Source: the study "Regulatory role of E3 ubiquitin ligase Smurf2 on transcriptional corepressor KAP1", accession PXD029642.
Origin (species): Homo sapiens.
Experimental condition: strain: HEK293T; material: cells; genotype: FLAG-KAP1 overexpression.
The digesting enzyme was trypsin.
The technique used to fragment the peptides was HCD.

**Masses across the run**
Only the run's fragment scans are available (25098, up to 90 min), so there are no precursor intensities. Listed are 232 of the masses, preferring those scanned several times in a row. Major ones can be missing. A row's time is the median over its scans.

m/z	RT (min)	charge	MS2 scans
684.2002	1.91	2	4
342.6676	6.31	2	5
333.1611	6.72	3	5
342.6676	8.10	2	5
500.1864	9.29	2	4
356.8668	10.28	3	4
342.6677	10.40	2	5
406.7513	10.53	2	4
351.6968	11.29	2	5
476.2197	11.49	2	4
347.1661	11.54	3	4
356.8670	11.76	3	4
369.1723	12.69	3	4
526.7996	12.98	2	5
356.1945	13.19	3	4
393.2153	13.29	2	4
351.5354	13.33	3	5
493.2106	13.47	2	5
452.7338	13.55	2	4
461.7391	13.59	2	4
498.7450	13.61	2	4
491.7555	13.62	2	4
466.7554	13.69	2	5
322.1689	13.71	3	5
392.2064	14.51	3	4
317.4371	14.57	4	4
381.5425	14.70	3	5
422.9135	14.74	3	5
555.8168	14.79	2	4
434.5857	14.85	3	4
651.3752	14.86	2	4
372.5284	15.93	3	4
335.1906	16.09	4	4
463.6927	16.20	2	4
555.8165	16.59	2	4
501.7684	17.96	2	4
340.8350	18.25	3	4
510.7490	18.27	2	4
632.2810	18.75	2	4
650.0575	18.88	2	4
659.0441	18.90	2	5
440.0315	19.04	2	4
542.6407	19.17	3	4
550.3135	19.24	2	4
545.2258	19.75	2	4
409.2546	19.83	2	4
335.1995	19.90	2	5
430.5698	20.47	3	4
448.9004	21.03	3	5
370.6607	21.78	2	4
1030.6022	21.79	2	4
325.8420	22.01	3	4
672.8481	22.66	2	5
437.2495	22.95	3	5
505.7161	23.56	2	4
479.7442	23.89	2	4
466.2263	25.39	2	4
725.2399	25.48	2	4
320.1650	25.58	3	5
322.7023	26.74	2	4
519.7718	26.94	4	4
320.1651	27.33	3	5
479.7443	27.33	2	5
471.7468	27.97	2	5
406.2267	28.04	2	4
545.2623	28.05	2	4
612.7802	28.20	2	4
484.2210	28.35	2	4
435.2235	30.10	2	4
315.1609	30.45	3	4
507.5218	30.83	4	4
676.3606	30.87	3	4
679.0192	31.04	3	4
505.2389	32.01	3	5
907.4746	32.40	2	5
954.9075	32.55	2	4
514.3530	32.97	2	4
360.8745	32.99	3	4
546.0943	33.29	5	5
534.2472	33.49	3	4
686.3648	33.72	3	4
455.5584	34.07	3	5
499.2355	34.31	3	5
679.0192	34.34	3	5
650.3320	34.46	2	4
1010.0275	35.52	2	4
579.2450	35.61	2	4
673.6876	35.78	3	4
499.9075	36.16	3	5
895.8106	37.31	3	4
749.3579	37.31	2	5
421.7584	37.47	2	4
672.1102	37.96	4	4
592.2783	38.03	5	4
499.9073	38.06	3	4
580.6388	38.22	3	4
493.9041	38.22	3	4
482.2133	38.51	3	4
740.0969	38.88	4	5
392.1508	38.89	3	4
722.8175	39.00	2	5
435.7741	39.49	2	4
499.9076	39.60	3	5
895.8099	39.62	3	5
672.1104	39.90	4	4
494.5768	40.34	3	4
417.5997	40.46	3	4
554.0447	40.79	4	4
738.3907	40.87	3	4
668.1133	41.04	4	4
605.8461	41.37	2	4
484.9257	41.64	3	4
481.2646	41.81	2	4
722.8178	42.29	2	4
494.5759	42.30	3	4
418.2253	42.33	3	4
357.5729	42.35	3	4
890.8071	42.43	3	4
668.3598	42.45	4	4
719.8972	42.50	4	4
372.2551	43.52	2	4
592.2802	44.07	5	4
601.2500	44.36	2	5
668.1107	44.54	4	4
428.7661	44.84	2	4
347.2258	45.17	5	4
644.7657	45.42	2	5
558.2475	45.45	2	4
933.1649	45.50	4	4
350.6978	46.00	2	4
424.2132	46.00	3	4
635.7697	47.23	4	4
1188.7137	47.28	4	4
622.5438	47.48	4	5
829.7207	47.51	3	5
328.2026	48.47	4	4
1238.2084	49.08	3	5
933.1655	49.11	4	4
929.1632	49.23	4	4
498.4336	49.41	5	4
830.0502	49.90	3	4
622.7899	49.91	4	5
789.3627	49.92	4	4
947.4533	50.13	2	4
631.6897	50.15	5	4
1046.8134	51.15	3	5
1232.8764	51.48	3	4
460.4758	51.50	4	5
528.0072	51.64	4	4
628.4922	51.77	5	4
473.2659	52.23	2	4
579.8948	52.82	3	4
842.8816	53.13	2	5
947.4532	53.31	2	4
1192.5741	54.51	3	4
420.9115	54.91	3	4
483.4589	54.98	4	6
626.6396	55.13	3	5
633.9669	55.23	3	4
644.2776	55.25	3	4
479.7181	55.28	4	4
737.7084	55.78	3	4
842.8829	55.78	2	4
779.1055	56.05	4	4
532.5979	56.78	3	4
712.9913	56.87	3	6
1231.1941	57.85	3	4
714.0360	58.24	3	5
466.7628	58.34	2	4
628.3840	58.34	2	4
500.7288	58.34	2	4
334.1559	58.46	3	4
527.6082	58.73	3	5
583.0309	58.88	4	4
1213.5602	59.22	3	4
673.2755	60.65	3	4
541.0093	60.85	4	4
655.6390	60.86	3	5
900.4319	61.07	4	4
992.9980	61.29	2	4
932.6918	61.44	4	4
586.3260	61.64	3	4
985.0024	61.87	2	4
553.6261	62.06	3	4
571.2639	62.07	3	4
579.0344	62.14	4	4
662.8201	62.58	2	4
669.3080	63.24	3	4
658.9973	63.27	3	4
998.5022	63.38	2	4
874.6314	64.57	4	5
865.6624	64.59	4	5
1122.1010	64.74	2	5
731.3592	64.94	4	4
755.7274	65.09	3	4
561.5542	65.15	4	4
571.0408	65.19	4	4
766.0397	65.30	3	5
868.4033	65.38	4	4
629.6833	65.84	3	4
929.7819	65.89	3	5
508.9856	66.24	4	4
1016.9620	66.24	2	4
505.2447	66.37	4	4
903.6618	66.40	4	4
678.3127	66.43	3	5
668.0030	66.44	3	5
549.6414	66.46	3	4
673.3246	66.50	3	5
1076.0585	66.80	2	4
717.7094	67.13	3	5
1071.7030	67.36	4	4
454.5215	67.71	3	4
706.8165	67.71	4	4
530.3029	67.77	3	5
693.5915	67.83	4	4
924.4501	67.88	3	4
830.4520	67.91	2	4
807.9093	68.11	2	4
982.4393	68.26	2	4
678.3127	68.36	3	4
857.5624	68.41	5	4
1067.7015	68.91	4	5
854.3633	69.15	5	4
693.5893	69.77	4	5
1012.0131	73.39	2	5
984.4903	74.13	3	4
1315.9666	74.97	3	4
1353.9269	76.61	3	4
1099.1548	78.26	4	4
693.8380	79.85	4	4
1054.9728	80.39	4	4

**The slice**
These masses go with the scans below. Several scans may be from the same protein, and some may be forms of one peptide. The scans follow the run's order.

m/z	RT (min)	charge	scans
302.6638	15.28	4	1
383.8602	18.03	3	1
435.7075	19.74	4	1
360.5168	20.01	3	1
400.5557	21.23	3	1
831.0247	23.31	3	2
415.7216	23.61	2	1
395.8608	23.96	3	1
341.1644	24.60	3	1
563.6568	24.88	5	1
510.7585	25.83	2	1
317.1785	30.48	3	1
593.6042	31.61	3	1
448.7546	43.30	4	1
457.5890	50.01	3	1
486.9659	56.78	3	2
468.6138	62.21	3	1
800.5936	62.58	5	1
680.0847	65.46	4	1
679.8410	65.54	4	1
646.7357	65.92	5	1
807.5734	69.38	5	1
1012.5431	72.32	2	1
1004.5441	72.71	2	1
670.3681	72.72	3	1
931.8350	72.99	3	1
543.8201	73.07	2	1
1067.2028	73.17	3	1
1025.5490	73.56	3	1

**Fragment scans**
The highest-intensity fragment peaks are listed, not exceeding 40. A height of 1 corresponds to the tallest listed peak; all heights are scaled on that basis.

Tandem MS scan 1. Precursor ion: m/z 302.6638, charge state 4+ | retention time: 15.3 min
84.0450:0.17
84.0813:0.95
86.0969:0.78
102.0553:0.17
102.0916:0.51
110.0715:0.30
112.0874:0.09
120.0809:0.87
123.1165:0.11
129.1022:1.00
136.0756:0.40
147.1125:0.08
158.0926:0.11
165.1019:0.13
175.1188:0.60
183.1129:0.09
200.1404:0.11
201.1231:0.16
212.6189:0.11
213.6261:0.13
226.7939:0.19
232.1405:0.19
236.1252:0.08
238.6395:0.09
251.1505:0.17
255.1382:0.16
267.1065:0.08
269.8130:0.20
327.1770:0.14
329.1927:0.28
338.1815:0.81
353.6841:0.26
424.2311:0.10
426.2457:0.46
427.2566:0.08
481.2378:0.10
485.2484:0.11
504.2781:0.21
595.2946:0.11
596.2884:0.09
First choice: KAHRTEFYR
Match confidence: highly likely, 90%
Fragment assignments:
m/z 84.05: imm(E-H2O)
m/z 84.08: imm(K-NH3)
m/z 102.06: imm(E)
m/z 110.07: imm(H)
m/z 112.09: imm(R-NH3)
m/z 120.08: imm(F)
m/z 136.08: imm(Y)
m/z 158.09: y1-NH3
m/z 165.10: b4+++
m/z 175.12: y1
m/z 183.11: b2-NH3
m/z 200.14: b2
m/z 238.64: b4-NH3++
m/z 338.18: y2
m/z 353.68: b6-NH3++
m/z 485.25: y3
m/z 596.29: y4-H2O

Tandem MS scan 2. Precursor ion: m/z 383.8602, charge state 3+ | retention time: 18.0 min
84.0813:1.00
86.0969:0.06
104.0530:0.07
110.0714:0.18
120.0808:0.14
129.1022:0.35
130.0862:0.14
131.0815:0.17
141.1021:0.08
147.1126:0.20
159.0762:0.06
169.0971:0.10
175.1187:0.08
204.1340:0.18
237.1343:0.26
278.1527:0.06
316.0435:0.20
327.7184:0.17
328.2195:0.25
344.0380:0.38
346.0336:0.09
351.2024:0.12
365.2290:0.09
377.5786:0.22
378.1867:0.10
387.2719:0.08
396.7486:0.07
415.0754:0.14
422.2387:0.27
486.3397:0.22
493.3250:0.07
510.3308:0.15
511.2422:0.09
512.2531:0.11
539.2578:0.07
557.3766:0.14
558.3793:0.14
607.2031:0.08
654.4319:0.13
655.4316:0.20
First choice: KDTGHVYAMK
Match confidence: highly likely, 90%
Fragment assignments:
m/z 84.08: imm(K-NH3)
m/z 104.05: imm(M)
m/z 110.07: imm(H)
m/z 129.10: y1-H2O
m/z 130.09: y1-NH3
m/z 147.11: y1
m/z 278.15: y2
m/z 378.19: parent-NH3+++
m/z 511.24: y9++
m/z 512.25: y4
m/z 539.26: b5
Likely interfering peptide: KKVHPAVVIR/3 at m/z 382.92, with y1 175.12, y3 387.27, y4 486.34, b4 493.33, y5 557.38, y6 654.43

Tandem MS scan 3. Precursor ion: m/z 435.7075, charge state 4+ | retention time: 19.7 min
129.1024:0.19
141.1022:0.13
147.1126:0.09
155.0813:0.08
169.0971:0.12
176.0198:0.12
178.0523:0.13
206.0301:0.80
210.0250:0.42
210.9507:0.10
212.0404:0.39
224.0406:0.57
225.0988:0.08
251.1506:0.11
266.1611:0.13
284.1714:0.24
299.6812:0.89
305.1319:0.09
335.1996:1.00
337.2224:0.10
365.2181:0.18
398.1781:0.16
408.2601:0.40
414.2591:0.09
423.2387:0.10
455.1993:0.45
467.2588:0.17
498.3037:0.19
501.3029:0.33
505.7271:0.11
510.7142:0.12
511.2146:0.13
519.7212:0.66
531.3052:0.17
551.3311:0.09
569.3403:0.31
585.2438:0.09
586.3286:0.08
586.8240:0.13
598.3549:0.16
First choice: HSGDRNQNEMATLHK selected as M+2
Match confidence: almost certain, 99%
Fragment assignments:
m/z 129.10: y1-H2O
m/z 147.11: y1
m/z 225.10: b2
m/z 266.16: y2-H2O
m/z 284.17: y2
m/z 398.18: b7++
m/z 455.20: b8++
m/z 498.30: y4
m/z 510.71: b9-H2O++
m/z 511.21: b9-H2O++ isotope
m/z 519.72: b9++
m/z 551.33: y5-H2O
m/z 569.34: y5
m/z 585.24: b10++

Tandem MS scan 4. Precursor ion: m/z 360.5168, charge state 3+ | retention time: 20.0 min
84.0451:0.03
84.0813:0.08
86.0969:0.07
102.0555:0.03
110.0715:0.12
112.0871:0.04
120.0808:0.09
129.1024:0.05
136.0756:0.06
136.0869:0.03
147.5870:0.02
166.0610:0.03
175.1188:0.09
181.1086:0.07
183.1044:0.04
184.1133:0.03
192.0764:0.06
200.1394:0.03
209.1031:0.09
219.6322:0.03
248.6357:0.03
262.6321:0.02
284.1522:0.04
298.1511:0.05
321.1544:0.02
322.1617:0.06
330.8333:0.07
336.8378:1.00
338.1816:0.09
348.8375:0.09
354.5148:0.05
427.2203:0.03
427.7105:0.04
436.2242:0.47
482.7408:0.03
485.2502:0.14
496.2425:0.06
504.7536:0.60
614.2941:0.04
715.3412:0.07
Against scan 1, this peptide measures about 128.10 Da lighter. Recurring here: scan 1's y1, y2 and y3.
First choice: AHRTEFYR
Match confidence: almost certain, 99%
Fragment assignments:
m/z 84.05: imm(E-H2O)
m/z 102.06: imm(E)
m/z 110.07: imm(H)
m/z 112.09: imm(R-NH3)
m/z 120.08: imm(F)
m/z 136.08: imm(Y)
m/z 175.12: y1
m/z 181.11: a2
m/z 183.10: b3++
m/z 209.10: b2
m/z 298.15: b5++
m/z 321.15: y2-NH3
m/z 336.84: y7+++
m/z 338.18: y2
m/z 354.51: parent-H2O+++
m/z 427.22: y6-H2O++
m/z 427.71: y6-NH3++
m/z 436.22: y6++
m/z 485.25: y3
m/z 496.24: y7-NH3++
m/z 504.75: y7++
m/z 614.29: y4
m/z 715.34: y5

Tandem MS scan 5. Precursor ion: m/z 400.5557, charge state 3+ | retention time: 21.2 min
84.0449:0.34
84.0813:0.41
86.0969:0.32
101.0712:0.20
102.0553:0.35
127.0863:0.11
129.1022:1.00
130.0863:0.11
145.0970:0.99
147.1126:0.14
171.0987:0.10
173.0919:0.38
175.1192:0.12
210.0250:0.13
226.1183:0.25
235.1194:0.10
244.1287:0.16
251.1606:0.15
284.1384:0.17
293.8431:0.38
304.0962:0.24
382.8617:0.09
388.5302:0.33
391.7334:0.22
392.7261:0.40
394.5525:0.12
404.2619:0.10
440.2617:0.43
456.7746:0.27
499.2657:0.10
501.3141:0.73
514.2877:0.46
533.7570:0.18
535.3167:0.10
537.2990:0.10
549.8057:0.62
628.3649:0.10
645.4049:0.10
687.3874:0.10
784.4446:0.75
First choice: TADKPWPTRK
Match confidence: almost certain, 99%
Fragment assignments:
m/z 84.08: imm(K-NH3)
m/z 129.10: y1-H2O
m/z 130.09: y1-NH3
m/z 145.10: a2
m/z 147.11: y1
m/z 173.09: b2
m/z 244.13: DK internal
m/z 251.16: y4++
m/z 284.14: PW internal
m/z 392.73: y6++
m/z 394.55: parent-H2O+++
m/z 404.26: y3
m/z 456.77: y7++
m/z 501.31: y4
m/z 514.29: y8++
m/z 549.81: y9++
m/z 687.39: y5
m/z 784.44: y6

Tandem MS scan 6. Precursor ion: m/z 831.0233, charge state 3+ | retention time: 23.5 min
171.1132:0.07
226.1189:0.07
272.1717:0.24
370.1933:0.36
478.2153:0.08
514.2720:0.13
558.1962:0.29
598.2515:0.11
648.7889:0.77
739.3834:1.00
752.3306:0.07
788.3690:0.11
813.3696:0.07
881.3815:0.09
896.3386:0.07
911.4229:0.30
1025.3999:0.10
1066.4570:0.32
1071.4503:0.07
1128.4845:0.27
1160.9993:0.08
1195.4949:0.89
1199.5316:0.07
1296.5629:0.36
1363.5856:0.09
First choice: AVGGGSHADEGQEPAGC[Carbamidomethyl]GDPQGGQPR
Match confidence: highly likely, 90%
Fragment assignments:
m/z 171.11: b2
m/z 226.12: PQ internal
m/z 272.17: y2
m/z 370.19: y7++
m/z 514.27: y5
m/z 558.20: PAGC[Carbamidomethyl]GD internal
m/z 598.25: b13++
m/z 648.79: y13++
m/z 739.38: y7
m/z 752.33: b9
m/z 881.38: b10
m/z 911.42: y9
m/z 1066.46: b12
m/z 1071.45: y10
m/z 1128.48: y11
m/z 1161.00: y24++
m/z 1195.49: b13
m/z 1199.53: y12
m/z 1296.56: y13
m/z 1363.59: b15

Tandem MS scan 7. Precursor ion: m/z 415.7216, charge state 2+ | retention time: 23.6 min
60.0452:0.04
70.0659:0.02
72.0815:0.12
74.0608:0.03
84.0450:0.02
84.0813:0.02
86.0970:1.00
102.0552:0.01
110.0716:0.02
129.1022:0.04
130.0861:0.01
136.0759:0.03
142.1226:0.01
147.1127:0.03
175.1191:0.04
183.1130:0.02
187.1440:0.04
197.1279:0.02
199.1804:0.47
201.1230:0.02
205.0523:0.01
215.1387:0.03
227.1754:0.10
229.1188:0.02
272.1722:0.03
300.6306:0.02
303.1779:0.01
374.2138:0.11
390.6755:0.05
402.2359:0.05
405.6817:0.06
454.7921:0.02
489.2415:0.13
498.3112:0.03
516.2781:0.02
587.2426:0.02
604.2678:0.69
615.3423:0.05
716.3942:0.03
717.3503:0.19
First choice: LLDDAQR
Match confidence: almost certain, 99%
Fragment assignments:
m/z 84.05: imm(Q-NH3)
m/z 86.10: imm(L/I)
m/z 175.12: y1
m/z 199.18: a2
m/z 201.12: LD-CO internal
m/z 227.18: b2
m/z 229.12: LD internal
m/z 303.18: y2
m/z 374.21: y3
m/z 489.24: y4
m/z 587.24: y5-NH3
m/z 604.27: y5
m/z 717.35: y6

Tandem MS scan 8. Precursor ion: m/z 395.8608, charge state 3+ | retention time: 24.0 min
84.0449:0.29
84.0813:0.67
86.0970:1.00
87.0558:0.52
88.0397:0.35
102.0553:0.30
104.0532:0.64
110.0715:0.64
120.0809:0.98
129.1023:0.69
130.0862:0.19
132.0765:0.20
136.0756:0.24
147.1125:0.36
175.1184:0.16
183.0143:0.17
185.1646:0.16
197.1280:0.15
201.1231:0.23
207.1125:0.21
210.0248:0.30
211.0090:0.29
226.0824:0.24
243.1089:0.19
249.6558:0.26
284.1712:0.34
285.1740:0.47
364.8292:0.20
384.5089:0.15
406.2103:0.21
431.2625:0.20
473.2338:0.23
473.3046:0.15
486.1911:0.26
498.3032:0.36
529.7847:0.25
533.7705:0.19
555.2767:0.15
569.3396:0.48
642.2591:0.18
First choice: NQNEMATLHK
Match confidence: almost certain, 99%
Fragment assignments:
m/z 84.04: imm(E-H2O)
m/z 84.08: imm(K-NH3)
m/z 86.10: imm(L/I)
m/z 87.06: a1
m/z 102.06: imm(E)
m/z 104.05: imm(M)
m/z 110.07: imm(H)
m/z 129.10: y1-H2O
m/z 130.09: y1-NH3
m/z 147.11: y1
m/z 226.08: b2-NH3
m/z 243.11: b2
m/z 249.66: y4++
m/z 284.17: y2
m/z 285.17: y5++
m/z 406.21: y7-H2O++
m/z 486.19: b4
m/z 498.30: y4
m/z 569.34: y5

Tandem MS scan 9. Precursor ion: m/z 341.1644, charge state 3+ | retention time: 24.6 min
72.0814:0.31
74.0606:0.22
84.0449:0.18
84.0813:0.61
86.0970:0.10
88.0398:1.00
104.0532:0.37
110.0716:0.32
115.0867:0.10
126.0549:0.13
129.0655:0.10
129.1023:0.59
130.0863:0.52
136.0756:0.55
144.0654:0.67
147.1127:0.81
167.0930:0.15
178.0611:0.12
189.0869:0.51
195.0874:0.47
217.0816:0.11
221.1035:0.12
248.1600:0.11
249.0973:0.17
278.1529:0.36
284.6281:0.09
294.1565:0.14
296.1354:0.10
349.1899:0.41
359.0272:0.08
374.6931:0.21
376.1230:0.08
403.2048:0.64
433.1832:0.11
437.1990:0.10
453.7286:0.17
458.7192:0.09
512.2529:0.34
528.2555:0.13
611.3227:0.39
Relative to scan 2, this peptide measures about 128.09 Da lighter. Recurring here: scan 2's y1, y2 and y4.
First choice: DTGHVYAMK
Match confidence: almost certain, 99%
Fragment assignments:
m/z 72.08: imm(V)
m/z 74.06: y1++
m/z 84.08: imm(K-NH3)
m/z 88.04: a1
m/z 104.05: imm(M)
m/z 110.07: imm(H)
m/z 129.10: y1-H2O
m/z 130.09: y1-NH3
m/z 136.08: imm(Y)
m/z 147.11: y1
m/z 167.09: GH-CO internal
m/z 189.09: a2
m/z 195.09: GH internal
m/z 217.08: b2
m/z 278.15: y2
m/z 294.16: GHV internal
m/z 296.14: TGH internal
m/z 349.19: y3
m/z 374.69: y6++
m/z 403.20: y7++
m/z 453.73: y8++
m/z 512.25: y4
m/z 611.32: y5

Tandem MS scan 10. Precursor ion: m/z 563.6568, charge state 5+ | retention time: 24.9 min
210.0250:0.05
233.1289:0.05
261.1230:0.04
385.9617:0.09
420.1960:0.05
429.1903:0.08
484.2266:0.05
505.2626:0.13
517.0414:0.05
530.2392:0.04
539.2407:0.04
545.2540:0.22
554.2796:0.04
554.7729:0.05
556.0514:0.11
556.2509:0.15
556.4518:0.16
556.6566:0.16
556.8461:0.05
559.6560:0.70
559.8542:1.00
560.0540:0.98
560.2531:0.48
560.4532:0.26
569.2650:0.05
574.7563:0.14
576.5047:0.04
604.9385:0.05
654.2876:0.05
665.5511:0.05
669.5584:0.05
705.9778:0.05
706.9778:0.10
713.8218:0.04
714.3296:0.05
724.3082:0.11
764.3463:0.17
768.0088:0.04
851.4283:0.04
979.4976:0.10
First choice: HSSSLGQHENAHTGEKPYQC[Carbamidomethyl]SLC[Carbamidomethyl]GK selected as M+2
Match confidence: highly likely, 85%
Fragment assignments:
m/z 429.19: b12+++
m/z 539.24: b10++
m/z 559.66: parent-H2O^5
m/z 559.85: parent-NH3^5
m/z 560.05: parent-NH3^5 isotope
m/z 560.25: parent-NH3^5 2nd isotope
m/z 560.45: parent-NH3^5 3rd isotope
m/z 569.27: b6
m/z 574.76: b11++
m/z 705.98: y18+++
m/z 713.82: y12++
m/z 714.33: y12++ isotope
m/z 724.31: y6
m/z 764.35: y13++

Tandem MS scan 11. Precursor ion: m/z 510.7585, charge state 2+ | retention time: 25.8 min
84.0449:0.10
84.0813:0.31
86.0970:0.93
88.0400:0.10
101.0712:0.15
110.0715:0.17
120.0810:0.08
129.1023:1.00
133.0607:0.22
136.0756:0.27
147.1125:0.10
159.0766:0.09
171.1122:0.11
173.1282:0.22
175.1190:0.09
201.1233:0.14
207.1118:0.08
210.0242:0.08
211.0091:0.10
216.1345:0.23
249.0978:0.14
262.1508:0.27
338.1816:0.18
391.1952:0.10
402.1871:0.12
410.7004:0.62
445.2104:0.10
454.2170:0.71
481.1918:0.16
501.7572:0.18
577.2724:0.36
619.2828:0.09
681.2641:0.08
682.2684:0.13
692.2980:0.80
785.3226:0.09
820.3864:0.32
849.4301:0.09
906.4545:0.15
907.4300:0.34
First choice: LSKDWESR
Match confidence: almost certain, 99%
Fragment assignments:
m/z 84.04: imm(E-H2O)
m/z 84.08: imm(K-NH3)
m/z 86.10: imm(L/I)
m/z 88.04: imm(D)
m/z 173.13: a2
m/z 175.12: y1
m/z 201.12: b2
m/z 216.13: SK internal
m/z 262.15: y2
m/z 391.20: y3
m/z 402.19: y6-NH3++
m/z 410.70: y6++
m/z 445.21: y7-H2O++
m/z 454.22: y7++
m/z 501.76: parent-H2O++
m/z 577.27: y4
m/z 692.30: y5
m/z 820.39: y6
m/z 907.43: y7

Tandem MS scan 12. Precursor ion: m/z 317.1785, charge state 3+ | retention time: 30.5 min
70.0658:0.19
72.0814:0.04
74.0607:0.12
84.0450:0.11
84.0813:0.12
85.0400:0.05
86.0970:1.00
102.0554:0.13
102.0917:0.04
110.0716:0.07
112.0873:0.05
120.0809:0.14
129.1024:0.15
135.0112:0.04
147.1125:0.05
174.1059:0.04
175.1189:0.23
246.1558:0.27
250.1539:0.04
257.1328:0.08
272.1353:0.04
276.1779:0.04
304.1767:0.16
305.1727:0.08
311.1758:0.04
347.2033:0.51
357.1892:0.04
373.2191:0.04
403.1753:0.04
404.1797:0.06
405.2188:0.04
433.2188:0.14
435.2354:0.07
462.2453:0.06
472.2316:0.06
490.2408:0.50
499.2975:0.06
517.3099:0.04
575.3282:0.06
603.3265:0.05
First choice: RFEGLTAR
Match confidence: almost certain, 99%
Fragment assignments:
m/z 74.06: imm(T)
m/z 84.05: imm(E-H2O)
m/z 86.10: imm(L/I)
m/z 102.06: imm(E)
m/z 112.09: imm(R-NH3)
m/z 120.08: imm(F)
m/z 174.11: y3++
m/z 175.12: y1
m/z 246.16: y2
m/z 250.15: y5-H2O++
m/z 304.18: b2
m/z 311.18: parent-H2O+++
m/z 347.20: y3
m/z 433.22: b3
m/z 462.25: a4
m/z 472.23: b4-H2O
m/z 490.24: b4
m/z 499.30: y5-H2O
m/z 517.31: y5
m/z 575.33: a5
m/z 603.33: b5

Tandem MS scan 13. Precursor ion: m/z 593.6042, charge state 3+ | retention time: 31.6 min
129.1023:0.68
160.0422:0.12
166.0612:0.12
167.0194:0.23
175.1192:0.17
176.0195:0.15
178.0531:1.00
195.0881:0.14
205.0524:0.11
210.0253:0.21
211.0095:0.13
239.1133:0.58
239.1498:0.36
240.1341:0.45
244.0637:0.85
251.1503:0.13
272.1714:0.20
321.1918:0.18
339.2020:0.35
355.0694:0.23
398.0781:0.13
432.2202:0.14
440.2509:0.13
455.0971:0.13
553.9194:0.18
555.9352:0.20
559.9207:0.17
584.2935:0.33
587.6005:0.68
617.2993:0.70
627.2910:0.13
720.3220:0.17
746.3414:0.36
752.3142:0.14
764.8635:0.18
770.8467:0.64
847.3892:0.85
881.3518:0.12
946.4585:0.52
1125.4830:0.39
First choice: THTGEKPFEC[Carbamidomethyl]SIC[Carbamidomethyl]GR
Match confidence: about even, 50%
Alternatives: THTGEKPFEC[Carbamidomethyl]KEC[Carbamidomethyl]R (about even, 45%)
More than one peptide fits the precursor and some of the fragments.
Fragment assignments for the leading candidate:
m/z 175.12: y1
m/z 239.11: b2
m/z 559.92: y14+++
m/z 587.60: parent-H2O+++
m/z 627.29: y10++
m/z 720.32: y12++
m/z 752.31: y6
m/z 770.85: y13++
m/z 881.35: y7
m/z 1125.48: y9

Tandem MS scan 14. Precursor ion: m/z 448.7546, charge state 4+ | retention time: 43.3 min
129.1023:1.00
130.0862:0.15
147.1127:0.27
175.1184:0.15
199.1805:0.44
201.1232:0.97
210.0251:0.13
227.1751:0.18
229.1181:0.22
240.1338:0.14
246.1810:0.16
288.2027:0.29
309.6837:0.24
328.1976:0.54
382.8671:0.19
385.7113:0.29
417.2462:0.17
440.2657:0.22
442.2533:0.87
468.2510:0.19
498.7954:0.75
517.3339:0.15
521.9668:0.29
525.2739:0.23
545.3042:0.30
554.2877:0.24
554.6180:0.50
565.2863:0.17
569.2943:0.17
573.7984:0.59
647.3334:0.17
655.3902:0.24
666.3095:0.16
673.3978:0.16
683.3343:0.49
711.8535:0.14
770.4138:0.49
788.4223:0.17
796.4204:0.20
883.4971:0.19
First choice: DIKPDNLLLDSKGHVK
Match confidence: almost certain, 99%
Fragment assignments:
m/z 129.10: y1-H2O
m/z 130.09: y1-NH3
m/z 147.11: y1
m/z 199.18: LL-CO internal
m/z 201.12: a2
m/z 227.18: LL internal
m/z 229.12: b2
m/z 246.18: y2
m/z 328.20: y6++
m/z 385.71: y7++
m/z 440.27: y4
m/z 442.25: y8++
m/z 498.80: y9++
m/z 521.97: y14+++
m/z 569.29: b5
m/z 655.39: y6
m/z 666.31: b6-NH3
m/z 683.33: b6
m/z 770.41: y7
m/z 796.42: b7
m/z 883.50: y8
Likely interfering peptide: LQKEFPNFDKQELR/4 at m/z 448.74, with y1 175.12, y2 288.20, y3 417.25, y4 545.30, y5 673.40, y6 788.42

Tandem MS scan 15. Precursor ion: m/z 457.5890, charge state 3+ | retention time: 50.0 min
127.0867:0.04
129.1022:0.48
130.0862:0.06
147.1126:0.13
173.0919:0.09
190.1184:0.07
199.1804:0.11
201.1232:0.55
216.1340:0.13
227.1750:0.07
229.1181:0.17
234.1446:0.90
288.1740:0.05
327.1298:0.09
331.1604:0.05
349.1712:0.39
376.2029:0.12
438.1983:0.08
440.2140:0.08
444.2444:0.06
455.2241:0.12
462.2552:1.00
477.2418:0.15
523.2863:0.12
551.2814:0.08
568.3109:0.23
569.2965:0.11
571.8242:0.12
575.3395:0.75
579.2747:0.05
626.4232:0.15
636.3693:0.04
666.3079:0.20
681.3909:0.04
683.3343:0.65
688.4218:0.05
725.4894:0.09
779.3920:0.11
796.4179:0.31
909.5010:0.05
Relative to scan 14, the neutral mass is about 421.24 Da lighter. Shared peaks include that scan's b2, b5, b6, b7 and y1. Moved by the same mass, divided by the ion's charge: that scan's y6 to 234.14 (y2 here), y7 to 349.17 (y3 here), y8 to 462.26 (y4 here), y9++ to 288.17 (y5++ here).
First choice: DIKPDNLLLDSK
Match confidence: almost certain, 99%
Fragment assignments:
m/z 129.10: y1-H2O
m/z 130.09: y1-NH3
m/z 147.11: y1
m/z 199.18: LL-CO internal
m/z 201.12: a2
m/z 216.13: y2-H2O
m/z 227.18: LL internal
m/z 229.12: b2
m/z 234.14: y2
m/z 288.17: y5++
m/z 327.13: PDN internal
m/z 331.16: y3-H2O
m/z 349.17: y3
m/z 440.21: PDNL internal
m/z 444.24: y4-H2O
m/z 455.22: KPDN internal
m/z 462.26: y4
m/z 551.28: b5-H2O
m/z 569.30: b5
m/z 571.82: y10++
m/z 575.34: y5
m/z 666.31: b6-NH3
m/z 683.33: b6
m/z 688.42: y6
m/z 779.39: b7-NH3
m/z 796.42: b7
m/z 909.50: b8

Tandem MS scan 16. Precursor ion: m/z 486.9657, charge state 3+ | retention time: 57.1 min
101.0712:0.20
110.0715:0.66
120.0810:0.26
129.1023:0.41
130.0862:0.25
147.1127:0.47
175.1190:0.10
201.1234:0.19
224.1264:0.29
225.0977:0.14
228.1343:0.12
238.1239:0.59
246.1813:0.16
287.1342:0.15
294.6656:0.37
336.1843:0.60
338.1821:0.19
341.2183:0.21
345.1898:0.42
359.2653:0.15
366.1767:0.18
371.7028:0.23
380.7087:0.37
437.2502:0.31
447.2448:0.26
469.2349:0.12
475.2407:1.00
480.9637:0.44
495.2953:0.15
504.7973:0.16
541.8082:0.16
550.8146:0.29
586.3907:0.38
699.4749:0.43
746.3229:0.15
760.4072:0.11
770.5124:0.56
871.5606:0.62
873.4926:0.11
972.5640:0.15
First choice: HSLHLTALVQLVK
Match confidence: almost certain, 99%
Fragment assignments:
m/z 101.07: imm(Q)
m/z 110.07: imm(H)
m/z 129.10: y1-H2O
m/z 130.09: y1-NH3
m/z 147.11: y1
m/z 201.12: SL internal
m/z 225.10: b2
m/z 228.13: VQ internal
m/z 238.12: b4++
m/z 246.18: y2
m/z 294.67: b5++
m/z 336.18: b6-H2O++
m/z 338.18: b3
m/z 341.22: LVQ internal
m/z 345.19: b6++
m/z 359.27: y3
m/z 371.70: b7-H2O++
m/z 380.71: b7++
m/z 437.25: b8++
m/z 447.24: a4
m/z 475.24: b4
m/z 480.96: parent-H2O+++
m/z 541.81: b10-H2O++
m/z 550.81: b10++
m/z 586.39: y5
m/z 699.47: y6
m/z 760.41: b7
m/z 770.51: y7
m/z 871.56: y8
m/z 873.49: b8
m/z 972.56: b9

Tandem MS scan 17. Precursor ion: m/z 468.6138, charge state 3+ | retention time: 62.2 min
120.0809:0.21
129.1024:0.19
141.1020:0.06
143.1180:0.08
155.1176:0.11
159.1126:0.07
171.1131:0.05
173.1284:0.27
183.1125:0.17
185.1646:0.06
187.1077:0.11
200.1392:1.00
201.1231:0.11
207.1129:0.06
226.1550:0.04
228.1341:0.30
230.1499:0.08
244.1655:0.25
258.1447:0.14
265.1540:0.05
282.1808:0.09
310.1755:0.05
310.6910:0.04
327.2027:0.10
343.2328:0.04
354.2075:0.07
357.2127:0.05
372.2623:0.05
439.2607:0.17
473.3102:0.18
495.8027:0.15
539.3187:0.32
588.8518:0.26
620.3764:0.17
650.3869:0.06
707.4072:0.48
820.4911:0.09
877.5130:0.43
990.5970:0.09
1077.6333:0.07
First choice: NLVSLGLSFTKPK
Match confidence: almost certain, 99%
Fragment assignments:
m/z 120.08: imm(F)
m/z 129.10: y1-H2O
m/z 143.12: LG-CO internal
m/z 159.11: VS-CO internal
m/z 171.11: LG internal
m/z 173.13: SL-CO internal
m/z 183.11: SL-H2O internal
m/z 187.11: VS internal
m/z 200.14: a2
m/z 201.12: SL internal
m/z 226.16: y2-H2O
m/z 228.13: b2
m/z 230.15: TK internal
m/z 244.17: y2
m/z 258.14: SLG internal
m/z 310.18: b3-NH3
m/z 310.69: y5++
m/z 327.20: b3
m/z 354.21: y6++
m/z 357.21: VSLG internal
m/z 372.26: y3
m/z 439.26: y8++
m/z 473.31: y4
m/z 495.80: y9++
m/z 539.32: y10++
m/z 588.85: y11++
m/z 620.38: y5
m/z 707.41: y6
m/z 820.49: y7
m/z 877.51: y8
m/z 990.60: y9
m/z 1077.63: y10

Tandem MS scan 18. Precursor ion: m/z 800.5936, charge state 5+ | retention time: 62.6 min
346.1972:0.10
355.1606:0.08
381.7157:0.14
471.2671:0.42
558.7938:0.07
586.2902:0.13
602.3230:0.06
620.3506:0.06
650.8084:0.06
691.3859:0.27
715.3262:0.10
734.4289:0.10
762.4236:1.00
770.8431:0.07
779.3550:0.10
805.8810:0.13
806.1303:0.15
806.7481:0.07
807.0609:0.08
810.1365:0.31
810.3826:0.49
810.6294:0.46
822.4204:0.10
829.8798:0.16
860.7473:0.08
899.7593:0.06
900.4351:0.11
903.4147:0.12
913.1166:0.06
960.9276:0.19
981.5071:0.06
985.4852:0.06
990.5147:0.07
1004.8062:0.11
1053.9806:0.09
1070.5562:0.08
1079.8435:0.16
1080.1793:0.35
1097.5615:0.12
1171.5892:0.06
First choice: APRPPTAAPQESVTFKDVSVDFTQEEWYHVDPAQR
Match confidence: almost certain, 99%
Fragment assignments:
m/z 346.20: b7++
m/z 355.16: PQE internal
m/z 381.72: b8++
m/z 471.27: y4
m/z 558.79: b11++
m/z 586.29: y5
m/z 620.35: b6
m/z 650.81: y10++
m/z 691.39: b7
m/z 715.33: y11++
m/z 734.43: a8
m/z 762.42: b8
m/z 770.84: y12-NH3++
m/z 779.36: y12++
m/z 822.42: y7
m/z 829.88: y13++
m/z 899.76: y22+++
m/z 900.44: b25+++
m/z 903.41: y14++
m/z 960.93: y15++
m/z 981.51: b19-H2O++
m/z 985.49: y8
m/z 990.51: b19++
m/z 1004.81: y25+++
m/z 1053.98: y17++
m/z 1079.84: y27+++
m/z 1080.18: y27+++ isotope
m/z 1097.56: b21++

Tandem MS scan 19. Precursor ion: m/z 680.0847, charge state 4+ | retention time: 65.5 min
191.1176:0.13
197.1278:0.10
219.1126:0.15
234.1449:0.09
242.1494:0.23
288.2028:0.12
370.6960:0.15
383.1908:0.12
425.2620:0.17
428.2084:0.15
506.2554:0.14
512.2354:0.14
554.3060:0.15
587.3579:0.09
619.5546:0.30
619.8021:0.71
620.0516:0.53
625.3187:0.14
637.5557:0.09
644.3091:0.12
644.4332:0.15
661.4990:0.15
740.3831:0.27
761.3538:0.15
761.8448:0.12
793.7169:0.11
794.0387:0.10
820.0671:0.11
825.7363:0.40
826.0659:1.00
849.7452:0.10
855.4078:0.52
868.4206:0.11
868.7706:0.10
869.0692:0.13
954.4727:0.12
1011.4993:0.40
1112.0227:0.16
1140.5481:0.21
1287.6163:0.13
First choice: IGAPGVEEIKSN[Deamidated]SFFEGVDWEHIR
Match confidence: more likely than not, 80%
Fragment assignments:
m/z 242.15: b3
m/z 288.20: y2
m/z 370.70: y5++
m/z 383.19: PGVE internal
m/z 425.26: y3
m/z 428.21: y6++
m/z 506.26: y8++
m/z 512.24: PGVEE internal
m/z 554.31: y4
m/z 619.80: y21++++
m/z 620.05: y21++++ isotope
m/z 625.32: PGVEEI internal
m/z 637.56: y22++++
m/z 644.31: y10++
m/z 740.38: y5
m/z 761.35: y12++
m/z 793.72: y20+++
m/z 826.07: y21+++
m/z 849.75: y22+++
m/z 855.41: y6
m/z 954.47: y7
m/z 1011.50: y8
m/z 1112.02: y18++
m/z 1140.55: y9
m/z 1287.62: y10

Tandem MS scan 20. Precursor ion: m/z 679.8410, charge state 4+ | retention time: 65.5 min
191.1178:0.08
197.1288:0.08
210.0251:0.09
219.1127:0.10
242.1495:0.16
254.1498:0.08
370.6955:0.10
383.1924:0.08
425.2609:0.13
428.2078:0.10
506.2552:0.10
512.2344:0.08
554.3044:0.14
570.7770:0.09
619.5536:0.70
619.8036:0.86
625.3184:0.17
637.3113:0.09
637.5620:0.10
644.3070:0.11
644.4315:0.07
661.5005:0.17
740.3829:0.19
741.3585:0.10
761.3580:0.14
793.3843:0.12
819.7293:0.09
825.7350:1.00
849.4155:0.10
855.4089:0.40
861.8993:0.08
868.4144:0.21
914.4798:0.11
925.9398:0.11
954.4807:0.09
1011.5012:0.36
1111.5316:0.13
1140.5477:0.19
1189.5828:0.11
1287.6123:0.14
First choice: IGAPGVEEIKSNSFFEGVDWEHIR
Match confidence: almost certain, 99%
Fragment assignments:
m/z 242.15: b3
m/z 254.15: PGV internal
m/z 370.70: y5++
m/z 383.19: PGVE internal
m/z 425.26: y3
m/z 428.21: y6++
m/z 506.26: y8++
m/z 512.23: PGVEE internal
m/z 554.30: y4
m/z 570.78: y9++
m/z 619.55: y21++++
m/z 619.80: y21++++ isotope
m/z 625.32: PGVEEI internal
m/z 637.31: y22++++
m/z 637.56: y22++++ isotope
m/z 644.31: y10++
m/z 740.38: y5
m/z 741.36: y18+++
m/z 761.36: y12++
m/z 793.38: y20+++
m/z 825.74: y21+++
m/z 849.42: y22+++
m/z 855.41: y6
m/z 861.90: y14++
m/z 868.41: y23+++
m/z 925.94: y15++
m/z 954.48: y7
m/z 1011.50: y8
m/z 1111.53: y18++
m/z 1140.55: y9
m/z 1189.58: y20++
m/z 1287.61: y10

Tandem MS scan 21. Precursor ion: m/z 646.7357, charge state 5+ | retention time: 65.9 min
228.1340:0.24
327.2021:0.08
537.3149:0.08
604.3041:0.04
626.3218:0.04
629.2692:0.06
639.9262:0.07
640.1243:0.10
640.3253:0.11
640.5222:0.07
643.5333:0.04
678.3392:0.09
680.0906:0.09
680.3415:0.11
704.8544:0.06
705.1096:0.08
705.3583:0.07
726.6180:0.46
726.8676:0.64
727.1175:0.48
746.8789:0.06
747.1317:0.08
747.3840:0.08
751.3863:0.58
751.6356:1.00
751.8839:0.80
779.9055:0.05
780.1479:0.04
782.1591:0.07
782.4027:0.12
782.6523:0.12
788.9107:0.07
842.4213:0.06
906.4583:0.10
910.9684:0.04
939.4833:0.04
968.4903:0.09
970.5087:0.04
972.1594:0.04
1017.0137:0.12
First choice: NLVSVGHQSFKPDMISQLEREEKLWMK
Match confidence: highly likely, 90%
Fragment assignments:
m/z 228.13: b2
m/z 327.20: b3
m/z 678.34: y16+++
m/z 705.36: b13++
m/z 779.91: y12-H2O++
m/z 788.91: y12++
m/z 842.42: b22+++
m/z 906.46: y22+++
m/z 910.97: y14++
m/z 939.48: y23+++
m/z 968.49: y15++
m/z 1017.01: y16++

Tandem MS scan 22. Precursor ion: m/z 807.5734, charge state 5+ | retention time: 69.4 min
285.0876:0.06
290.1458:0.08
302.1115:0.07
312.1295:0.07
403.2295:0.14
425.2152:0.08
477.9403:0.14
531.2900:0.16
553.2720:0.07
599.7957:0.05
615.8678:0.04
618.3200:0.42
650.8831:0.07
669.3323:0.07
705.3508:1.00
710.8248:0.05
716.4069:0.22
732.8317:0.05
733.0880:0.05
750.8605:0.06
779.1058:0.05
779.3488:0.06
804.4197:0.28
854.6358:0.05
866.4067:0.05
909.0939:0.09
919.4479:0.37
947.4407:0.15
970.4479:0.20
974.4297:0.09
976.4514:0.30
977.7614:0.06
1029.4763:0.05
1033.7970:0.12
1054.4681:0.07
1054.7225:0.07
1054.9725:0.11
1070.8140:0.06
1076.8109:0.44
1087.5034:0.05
First choice: SSHLQQDVSEVSHC[Carbamidomethyl]THDLLHATLEDSWDVSSQLDR selected as M+2
Match confidence: highly likely, 85%
Fragment assignments:
m/z 290.15: y2
m/z 302.11: WD internal
m/z 312.13: b3
m/z 403.23: y3
m/z 425.22: b4
m/z 531.29: y4
m/z 553.27: b5
m/z 618.32: y5
m/z 705.35: y6
m/z 804.42: y7
m/z 909.09: b24+++
m/z 919.45: y8
m/z 947.44: b25+++
m/z 976.45: b26+++
m/z 1076.81: b28+++
m/z 1087.50: b19++

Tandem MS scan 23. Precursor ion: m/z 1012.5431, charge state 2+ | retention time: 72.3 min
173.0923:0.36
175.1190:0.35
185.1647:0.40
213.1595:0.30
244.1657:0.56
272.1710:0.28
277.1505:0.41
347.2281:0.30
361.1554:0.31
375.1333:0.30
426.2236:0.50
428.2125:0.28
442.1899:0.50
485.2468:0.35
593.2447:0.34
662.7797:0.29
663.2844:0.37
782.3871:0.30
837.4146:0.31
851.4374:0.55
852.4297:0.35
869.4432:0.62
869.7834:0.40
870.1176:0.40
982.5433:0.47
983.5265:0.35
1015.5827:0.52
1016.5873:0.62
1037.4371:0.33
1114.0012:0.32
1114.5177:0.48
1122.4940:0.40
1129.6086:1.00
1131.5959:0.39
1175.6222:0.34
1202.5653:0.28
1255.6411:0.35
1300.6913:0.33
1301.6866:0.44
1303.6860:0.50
First choice: NVM[Oxidation]LENFTLLASLGLASSK
Match confidence: about even, 45%
Alternatives: DC[Carbamidomethyl]LPPSLRASDASIRLPR (less likely, 15%)
More than one peptide fits the precursor and some of the fragments.
Fragment assignments for the leading candidate:
m/z 361.16: b3

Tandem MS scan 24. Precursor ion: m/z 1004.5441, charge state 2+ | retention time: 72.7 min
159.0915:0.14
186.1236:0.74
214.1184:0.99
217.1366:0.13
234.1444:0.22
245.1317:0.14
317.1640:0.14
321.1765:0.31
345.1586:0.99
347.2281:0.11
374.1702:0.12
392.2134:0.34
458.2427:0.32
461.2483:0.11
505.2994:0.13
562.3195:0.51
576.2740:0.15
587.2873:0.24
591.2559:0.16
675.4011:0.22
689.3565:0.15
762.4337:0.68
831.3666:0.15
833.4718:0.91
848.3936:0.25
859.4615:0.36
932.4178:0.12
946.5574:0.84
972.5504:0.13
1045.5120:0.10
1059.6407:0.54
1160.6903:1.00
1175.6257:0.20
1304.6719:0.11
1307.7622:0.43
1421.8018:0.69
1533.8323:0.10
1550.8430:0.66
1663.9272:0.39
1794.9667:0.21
First choice: NVMLENFTLLASLGLASSK
Match confidence: almost certain, 99%
Fragment assignments:
m/z 186.12: a2
m/z 214.12: b2
m/z 217.14: ML-CO internal
m/z 234.14: y2
m/z 245.13: ML internal
m/z 317.16: a3
m/z 321.18: y3
m/z 345.16: b3
m/z 392.21: y4
m/z 458.24: b4
m/z 505.30: y5
m/z 562.32: y6
m/z 587.29: b5
m/z 675.40: y7
m/z 762.43: y8
m/z 831.37: b7-NH3
m/z 833.47: y9
m/z 848.39: b7
m/z 932.42: b8-NH3
m/z 946.56: y10
m/z 1045.51: b9-NH3
m/z 1059.64: y11
m/z 1160.69: y12
m/z 1307.76: y13
m/z 1421.80: y14
m/z 1550.84: y15
m/z 1663.93: y16
m/z 1794.97: y17

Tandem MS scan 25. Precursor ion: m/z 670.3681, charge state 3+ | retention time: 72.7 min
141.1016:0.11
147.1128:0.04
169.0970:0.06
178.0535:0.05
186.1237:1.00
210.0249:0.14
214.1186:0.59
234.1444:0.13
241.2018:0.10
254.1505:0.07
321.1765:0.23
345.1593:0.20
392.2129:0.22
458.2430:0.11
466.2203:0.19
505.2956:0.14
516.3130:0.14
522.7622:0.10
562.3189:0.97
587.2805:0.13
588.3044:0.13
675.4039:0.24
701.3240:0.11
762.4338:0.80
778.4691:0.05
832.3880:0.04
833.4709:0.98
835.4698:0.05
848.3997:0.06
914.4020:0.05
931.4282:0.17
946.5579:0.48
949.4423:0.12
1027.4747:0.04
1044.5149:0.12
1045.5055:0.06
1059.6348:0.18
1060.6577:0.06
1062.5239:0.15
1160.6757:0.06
First choice: NVMLENFTLLASLGLASSK selected as M+1
Match confidence: almost certain, 99%
Fragment assignments:
m/z 147.11: y1
m/z 186.12: a2
m/z 214.12: b2
m/z 234.14: y2
m/z 321.18: y3
m/z 345.16: b3
m/z 392.21: y4
m/z 458.24: b4
m/z 505.30: y5
m/z 562.32: y6
m/z 587.28: b5
m/z 675.40: y7
m/z 701.32: b6
m/z 762.43: y8
m/z 833.47: y9
m/z 848.40: b7
m/z 931.43: b8-H2O
m/z 946.56: y10
m/z 949.44: b8
m/z 1044.51: b9-H2O
m/z 1045.51: b9-NH3
m/z 1059.63: y11
m/z 1062.52: b9
m/z 1160.68: y12

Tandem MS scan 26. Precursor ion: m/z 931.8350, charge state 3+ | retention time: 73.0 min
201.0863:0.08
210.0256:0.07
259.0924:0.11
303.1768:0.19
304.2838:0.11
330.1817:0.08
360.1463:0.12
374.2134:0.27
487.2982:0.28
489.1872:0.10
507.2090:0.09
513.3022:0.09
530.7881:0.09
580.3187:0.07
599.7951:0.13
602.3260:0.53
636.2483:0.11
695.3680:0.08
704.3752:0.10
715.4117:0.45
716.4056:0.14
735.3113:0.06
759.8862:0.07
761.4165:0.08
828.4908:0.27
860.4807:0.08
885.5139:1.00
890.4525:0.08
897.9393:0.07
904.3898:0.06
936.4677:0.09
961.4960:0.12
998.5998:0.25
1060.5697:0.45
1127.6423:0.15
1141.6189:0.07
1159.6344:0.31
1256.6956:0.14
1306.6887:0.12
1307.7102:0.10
First choice: EAVTFKDVAVVFTEEELGLLDLAQR selected as M+1
Match confidence: almost certain, 99%
Fragment assignments:
m/z 201.09: b2
m/z 259.09: EE internal
m/z 303.18: y2
m/z 374.21: y3
m/z 487.30: y4
m/z 507.21: FTEE internal
m/z 530.79: b10++
m/z 580.32: b11++
m/z 602.33: y5
m/z 695.37: b13-H2O++
m/z 704.38: b13++
m/z 715.41: y6
m/z 759.89: b14-H2O++
m/z 828.49: y7
m/z 885.51: y8
m/z 890.45: b8
m/z 897.94: b16++
m/z 961.50: b9
m/z 998.60: y9
m/z 1060.57: b10
m/z 1127.64: y10
m/z 1141.62: b11-H2O
m/z 1159.63: b11
m/z 1256.70: y11
m/z 1306.69: b12

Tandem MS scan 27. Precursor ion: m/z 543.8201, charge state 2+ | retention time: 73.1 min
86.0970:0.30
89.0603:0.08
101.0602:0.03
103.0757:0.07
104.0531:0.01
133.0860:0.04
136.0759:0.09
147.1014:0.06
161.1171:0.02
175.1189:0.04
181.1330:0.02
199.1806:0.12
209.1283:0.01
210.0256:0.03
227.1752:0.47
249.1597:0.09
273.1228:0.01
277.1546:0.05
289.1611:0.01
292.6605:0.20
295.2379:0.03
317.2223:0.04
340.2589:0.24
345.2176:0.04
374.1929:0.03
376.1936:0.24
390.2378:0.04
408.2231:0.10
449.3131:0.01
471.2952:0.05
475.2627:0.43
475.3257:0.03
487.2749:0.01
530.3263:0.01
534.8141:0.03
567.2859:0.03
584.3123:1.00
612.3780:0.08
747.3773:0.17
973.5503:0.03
First choice: IIQ[Deamidated]MPTKVR
Match confidence: less likely, 35%
Fragment assignments:
m/z 86.10: imm(L/I)
m/z 104.05: imm(M)
m/z 175.12: y1
m/z 199.18: a2
m/z 227.18: b2
m/z 487.27: y8++
m/z 534.81: parent-H2O++
m/z 567.29: b5-NH3
m/z 584.31: b5
m/z 973.55: y8

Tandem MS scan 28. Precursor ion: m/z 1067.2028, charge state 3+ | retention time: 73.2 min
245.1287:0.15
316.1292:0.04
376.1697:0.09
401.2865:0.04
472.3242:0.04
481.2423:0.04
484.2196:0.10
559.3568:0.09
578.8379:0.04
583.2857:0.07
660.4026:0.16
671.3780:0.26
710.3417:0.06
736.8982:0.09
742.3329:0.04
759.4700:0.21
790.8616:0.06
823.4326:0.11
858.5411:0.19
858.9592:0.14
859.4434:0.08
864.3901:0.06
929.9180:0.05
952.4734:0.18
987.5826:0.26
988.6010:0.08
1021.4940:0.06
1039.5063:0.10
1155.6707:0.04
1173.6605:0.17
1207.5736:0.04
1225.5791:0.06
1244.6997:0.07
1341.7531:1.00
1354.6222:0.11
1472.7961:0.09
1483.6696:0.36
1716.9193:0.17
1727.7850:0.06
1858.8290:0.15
First choice: THEITQLESWEEPFMPAWEVVTSAILR
Match confidence: almost certain, 99%
Fragment assignments:
m/z 245.13: PF internal
m/z 316.13: WE internal
m/z 376.17: PFM internal
m/z 401.29: y3
m/z 472.32: y4
m/z 481.24: b4
m/z 484.22: PAWE internal
m/z 559.36: y5
m/z 583.29: PAWEV internal
m/z 660.40: y6
m/z 671.38: y12++
m/z 710.34: b6
m/z 736.90: y13++
m/z 742.33: b12++
m/z 759.47: y7
m/z 790.86: b13++
m/z 823.43: b7
m/z 858.54: y8
m/z 858.96: y15++
m/z 864.39: b14++
m/z 929.92: b15++
m/z 952.47: b8
m/z 987.58: y9
m/z 1021.49: b9-H2O
m/z 1039.51: b9
m/z 1173.66: y10
m/z 1207.57: b10-H2O
m/z 1225.58: b10
m/z 1244.70: y11
m/z 1341.75: y12
m/z 1354.62: b11
m/z 1472.80: y13
m/z 1483.67: b12
m/z 1716.92: y15
m/z 1727.79: b14
m/z 1858.83: b15

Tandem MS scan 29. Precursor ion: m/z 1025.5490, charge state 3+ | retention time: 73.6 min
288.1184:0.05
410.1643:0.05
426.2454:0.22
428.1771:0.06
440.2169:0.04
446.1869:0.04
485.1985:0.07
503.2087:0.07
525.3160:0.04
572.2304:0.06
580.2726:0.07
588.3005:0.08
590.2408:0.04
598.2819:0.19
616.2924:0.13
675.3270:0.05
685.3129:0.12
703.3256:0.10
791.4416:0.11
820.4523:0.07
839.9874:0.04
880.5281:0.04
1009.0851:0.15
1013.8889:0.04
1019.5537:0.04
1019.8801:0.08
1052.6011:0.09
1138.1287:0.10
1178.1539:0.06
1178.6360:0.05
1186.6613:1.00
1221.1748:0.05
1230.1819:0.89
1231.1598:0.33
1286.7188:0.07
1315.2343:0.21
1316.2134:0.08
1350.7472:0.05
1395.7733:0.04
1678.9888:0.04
First choice: GTSEAGISPGNSPLQGLINC[Carbamidomethyl]LKEILVPGPR
Match confidence: highly likely, 90%
Fragment assignments:
m/z 288.12: SEA internal
m/z 426.25: y4
m/z 428.18: b5-H2O
m/z 446.19: b5
m/z 485.20: b6-H2O
m/z 503.21: b6
m/z 525.32: y5
m/z 588.30: a7
m/z 598.28: b7-H2O
m/z 616.29: b7
m/z 675.33: a8
m/z 685.31: b8-H2O
m/z 703.33: b8
m/z 839.99: y15++
m/z 880.53: y8
m/z 1009.09: y18++
m/z 1019.55: parent-H2O+++
m/z 1019.88: parent-NH3+++
m/z 1052.60: y19++
m/z 1138.13: y21++
m/z 1178.15: y22-NH3++
m/z 1186.66: y22++
m/z 1221.17: y23-H2O++
m/z 1230.18: y23++
m/z 1286.72: y24++
m/z 1315.23: y25++
m/z 1350.75: y26++
m/z 1395.77: y12
m/z 1678.99: y15

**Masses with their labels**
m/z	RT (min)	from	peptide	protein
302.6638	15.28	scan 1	KAHRTEFYR	STK38 (or a close relative)
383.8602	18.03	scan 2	KDTGHVYAMK	STK38
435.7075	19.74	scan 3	HSGDRNQNEMATLHK selected as M+2	ZNF235
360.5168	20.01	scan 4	AHRTEFYR	STK38 (or a close relative)
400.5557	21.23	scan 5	TADKPWPTRK	KRBA1
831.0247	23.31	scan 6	AVGGGSHADEGQEPAGC[Carbamidomethyl]GDPQGGQPR	KRBA1
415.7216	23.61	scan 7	LLDDAQR	ZNF773 (or a close relative)
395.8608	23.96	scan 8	NQNEMATLHK	ZNF235
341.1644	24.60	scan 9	DTGHVYAMK	STK38
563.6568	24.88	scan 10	HSSSLGQHENAHTGEKPYQC[Carbamidomethyl]SLC[Carbamidomethyl]GK selected as M+2	ZFP90
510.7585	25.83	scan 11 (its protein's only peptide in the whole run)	LSKDWESR	ZNF302 (rests on one peptide)
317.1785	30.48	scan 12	RFEGLTAR	STK38
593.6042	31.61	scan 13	THTGEKPFEC[Carbamidomethyl]SIC[Carbamidomethyl]GR (uncertain)	ZFP90, if the peptide is right
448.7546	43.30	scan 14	DIKPDNLLLDSKGHVK	STK38
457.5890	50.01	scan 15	DIKPDNLLLDSK	STK38
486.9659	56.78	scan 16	HSLHLTALVQLVK	KRBA1
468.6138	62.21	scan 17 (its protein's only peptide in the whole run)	NLVSLGLSFTKPK	ZNF354B (rests on one peptide)
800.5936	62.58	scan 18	APRPPTAAPQESVTFKDVSVDFTQEEWYHVDPAQR	ZFP90
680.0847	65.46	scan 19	IGAPGVEEIKSN[Deamidated]SFFEGVDWEHIR (uncertain)	STK38, if the peptide is right
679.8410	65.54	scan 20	IGAPGVEEIKSNSFFEGVDWEHIR	STK38
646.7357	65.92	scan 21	NLVSVGHQSFKPDMISQLEREEKLWMK	ZNF235
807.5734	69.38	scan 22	SSHLQQDVSEVSHC[Carbamidomethyl]THDLLHATLEDSWDVSSQLDR selected as M+2	ZFP90
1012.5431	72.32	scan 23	NVM[Oxidation]LENFTLLASLGLASSK (only a guess)	ZNF773 (or a close relative), if the peptide is right
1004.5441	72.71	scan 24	NVMLENFTLLASLGLASSK	ZNF773 (or a close relative)
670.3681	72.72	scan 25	NVMLENFTLLASLGLASSK selected as M+1	ZNF773 (or a close relative)
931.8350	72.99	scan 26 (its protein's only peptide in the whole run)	EAVTFKDVAVVFTEEELGLLDLAQR selected as M+1	ZNF223 (rests on one peptide)
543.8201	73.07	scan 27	IIQ[Deamidated]MPTKVR (only a guess)	TBC1D31, if the peptide is right
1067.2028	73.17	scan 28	THEITQLESWEEPFMPAWEVVTSAILR	ZNF773
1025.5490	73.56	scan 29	GTSEAGISPGNSPLQGLINC[Carbamidomethyl]LKEILVPGPR	KRBA1

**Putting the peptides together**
- Scans 1, 2, 4, 9, 12, 14, 15 and 20: 8 peptides of Serine/threonine-protein kinase 38 (STK38, Q15208). These scans cover residues 109-118, 212-227, 239-247, 368-391 and 447-454 of its 465 residues. 2 of the peptides could also come from a close relative. Scan 19 may belong here too.
- Scans 3, 8 and 21: 3 peptides of Zinc finger protein 235 (ZNF235, Q14590). These scans cover residues 43-69 and 78-92 of its 738 residues.
- Scans 5, 6, 16 and 29: 4 peptides of Protein KRBA1 (KRBA1, A5PL33). These scans cover residues 31-69, 157-166 and 195-224 of its 1030 residues.
- Scans 7, 24, 25 and 28: 3 peptides of Zinc finger protein 773 (ZNF773, Q6PK81). These scans cover residues 31-37 and 42-87 of its 442 residues. 2 of the peptides could also come from a close relative. Scan 23 may belong here too.
- Scans 10, 18 and 22: 3 peptides of Zinc finger protein 90 homolog (ZFP90, Q8TF47). These scans cover residues 2-36, 95-129 and 293-317 of its 636 residues. Scan 13 may belong here too.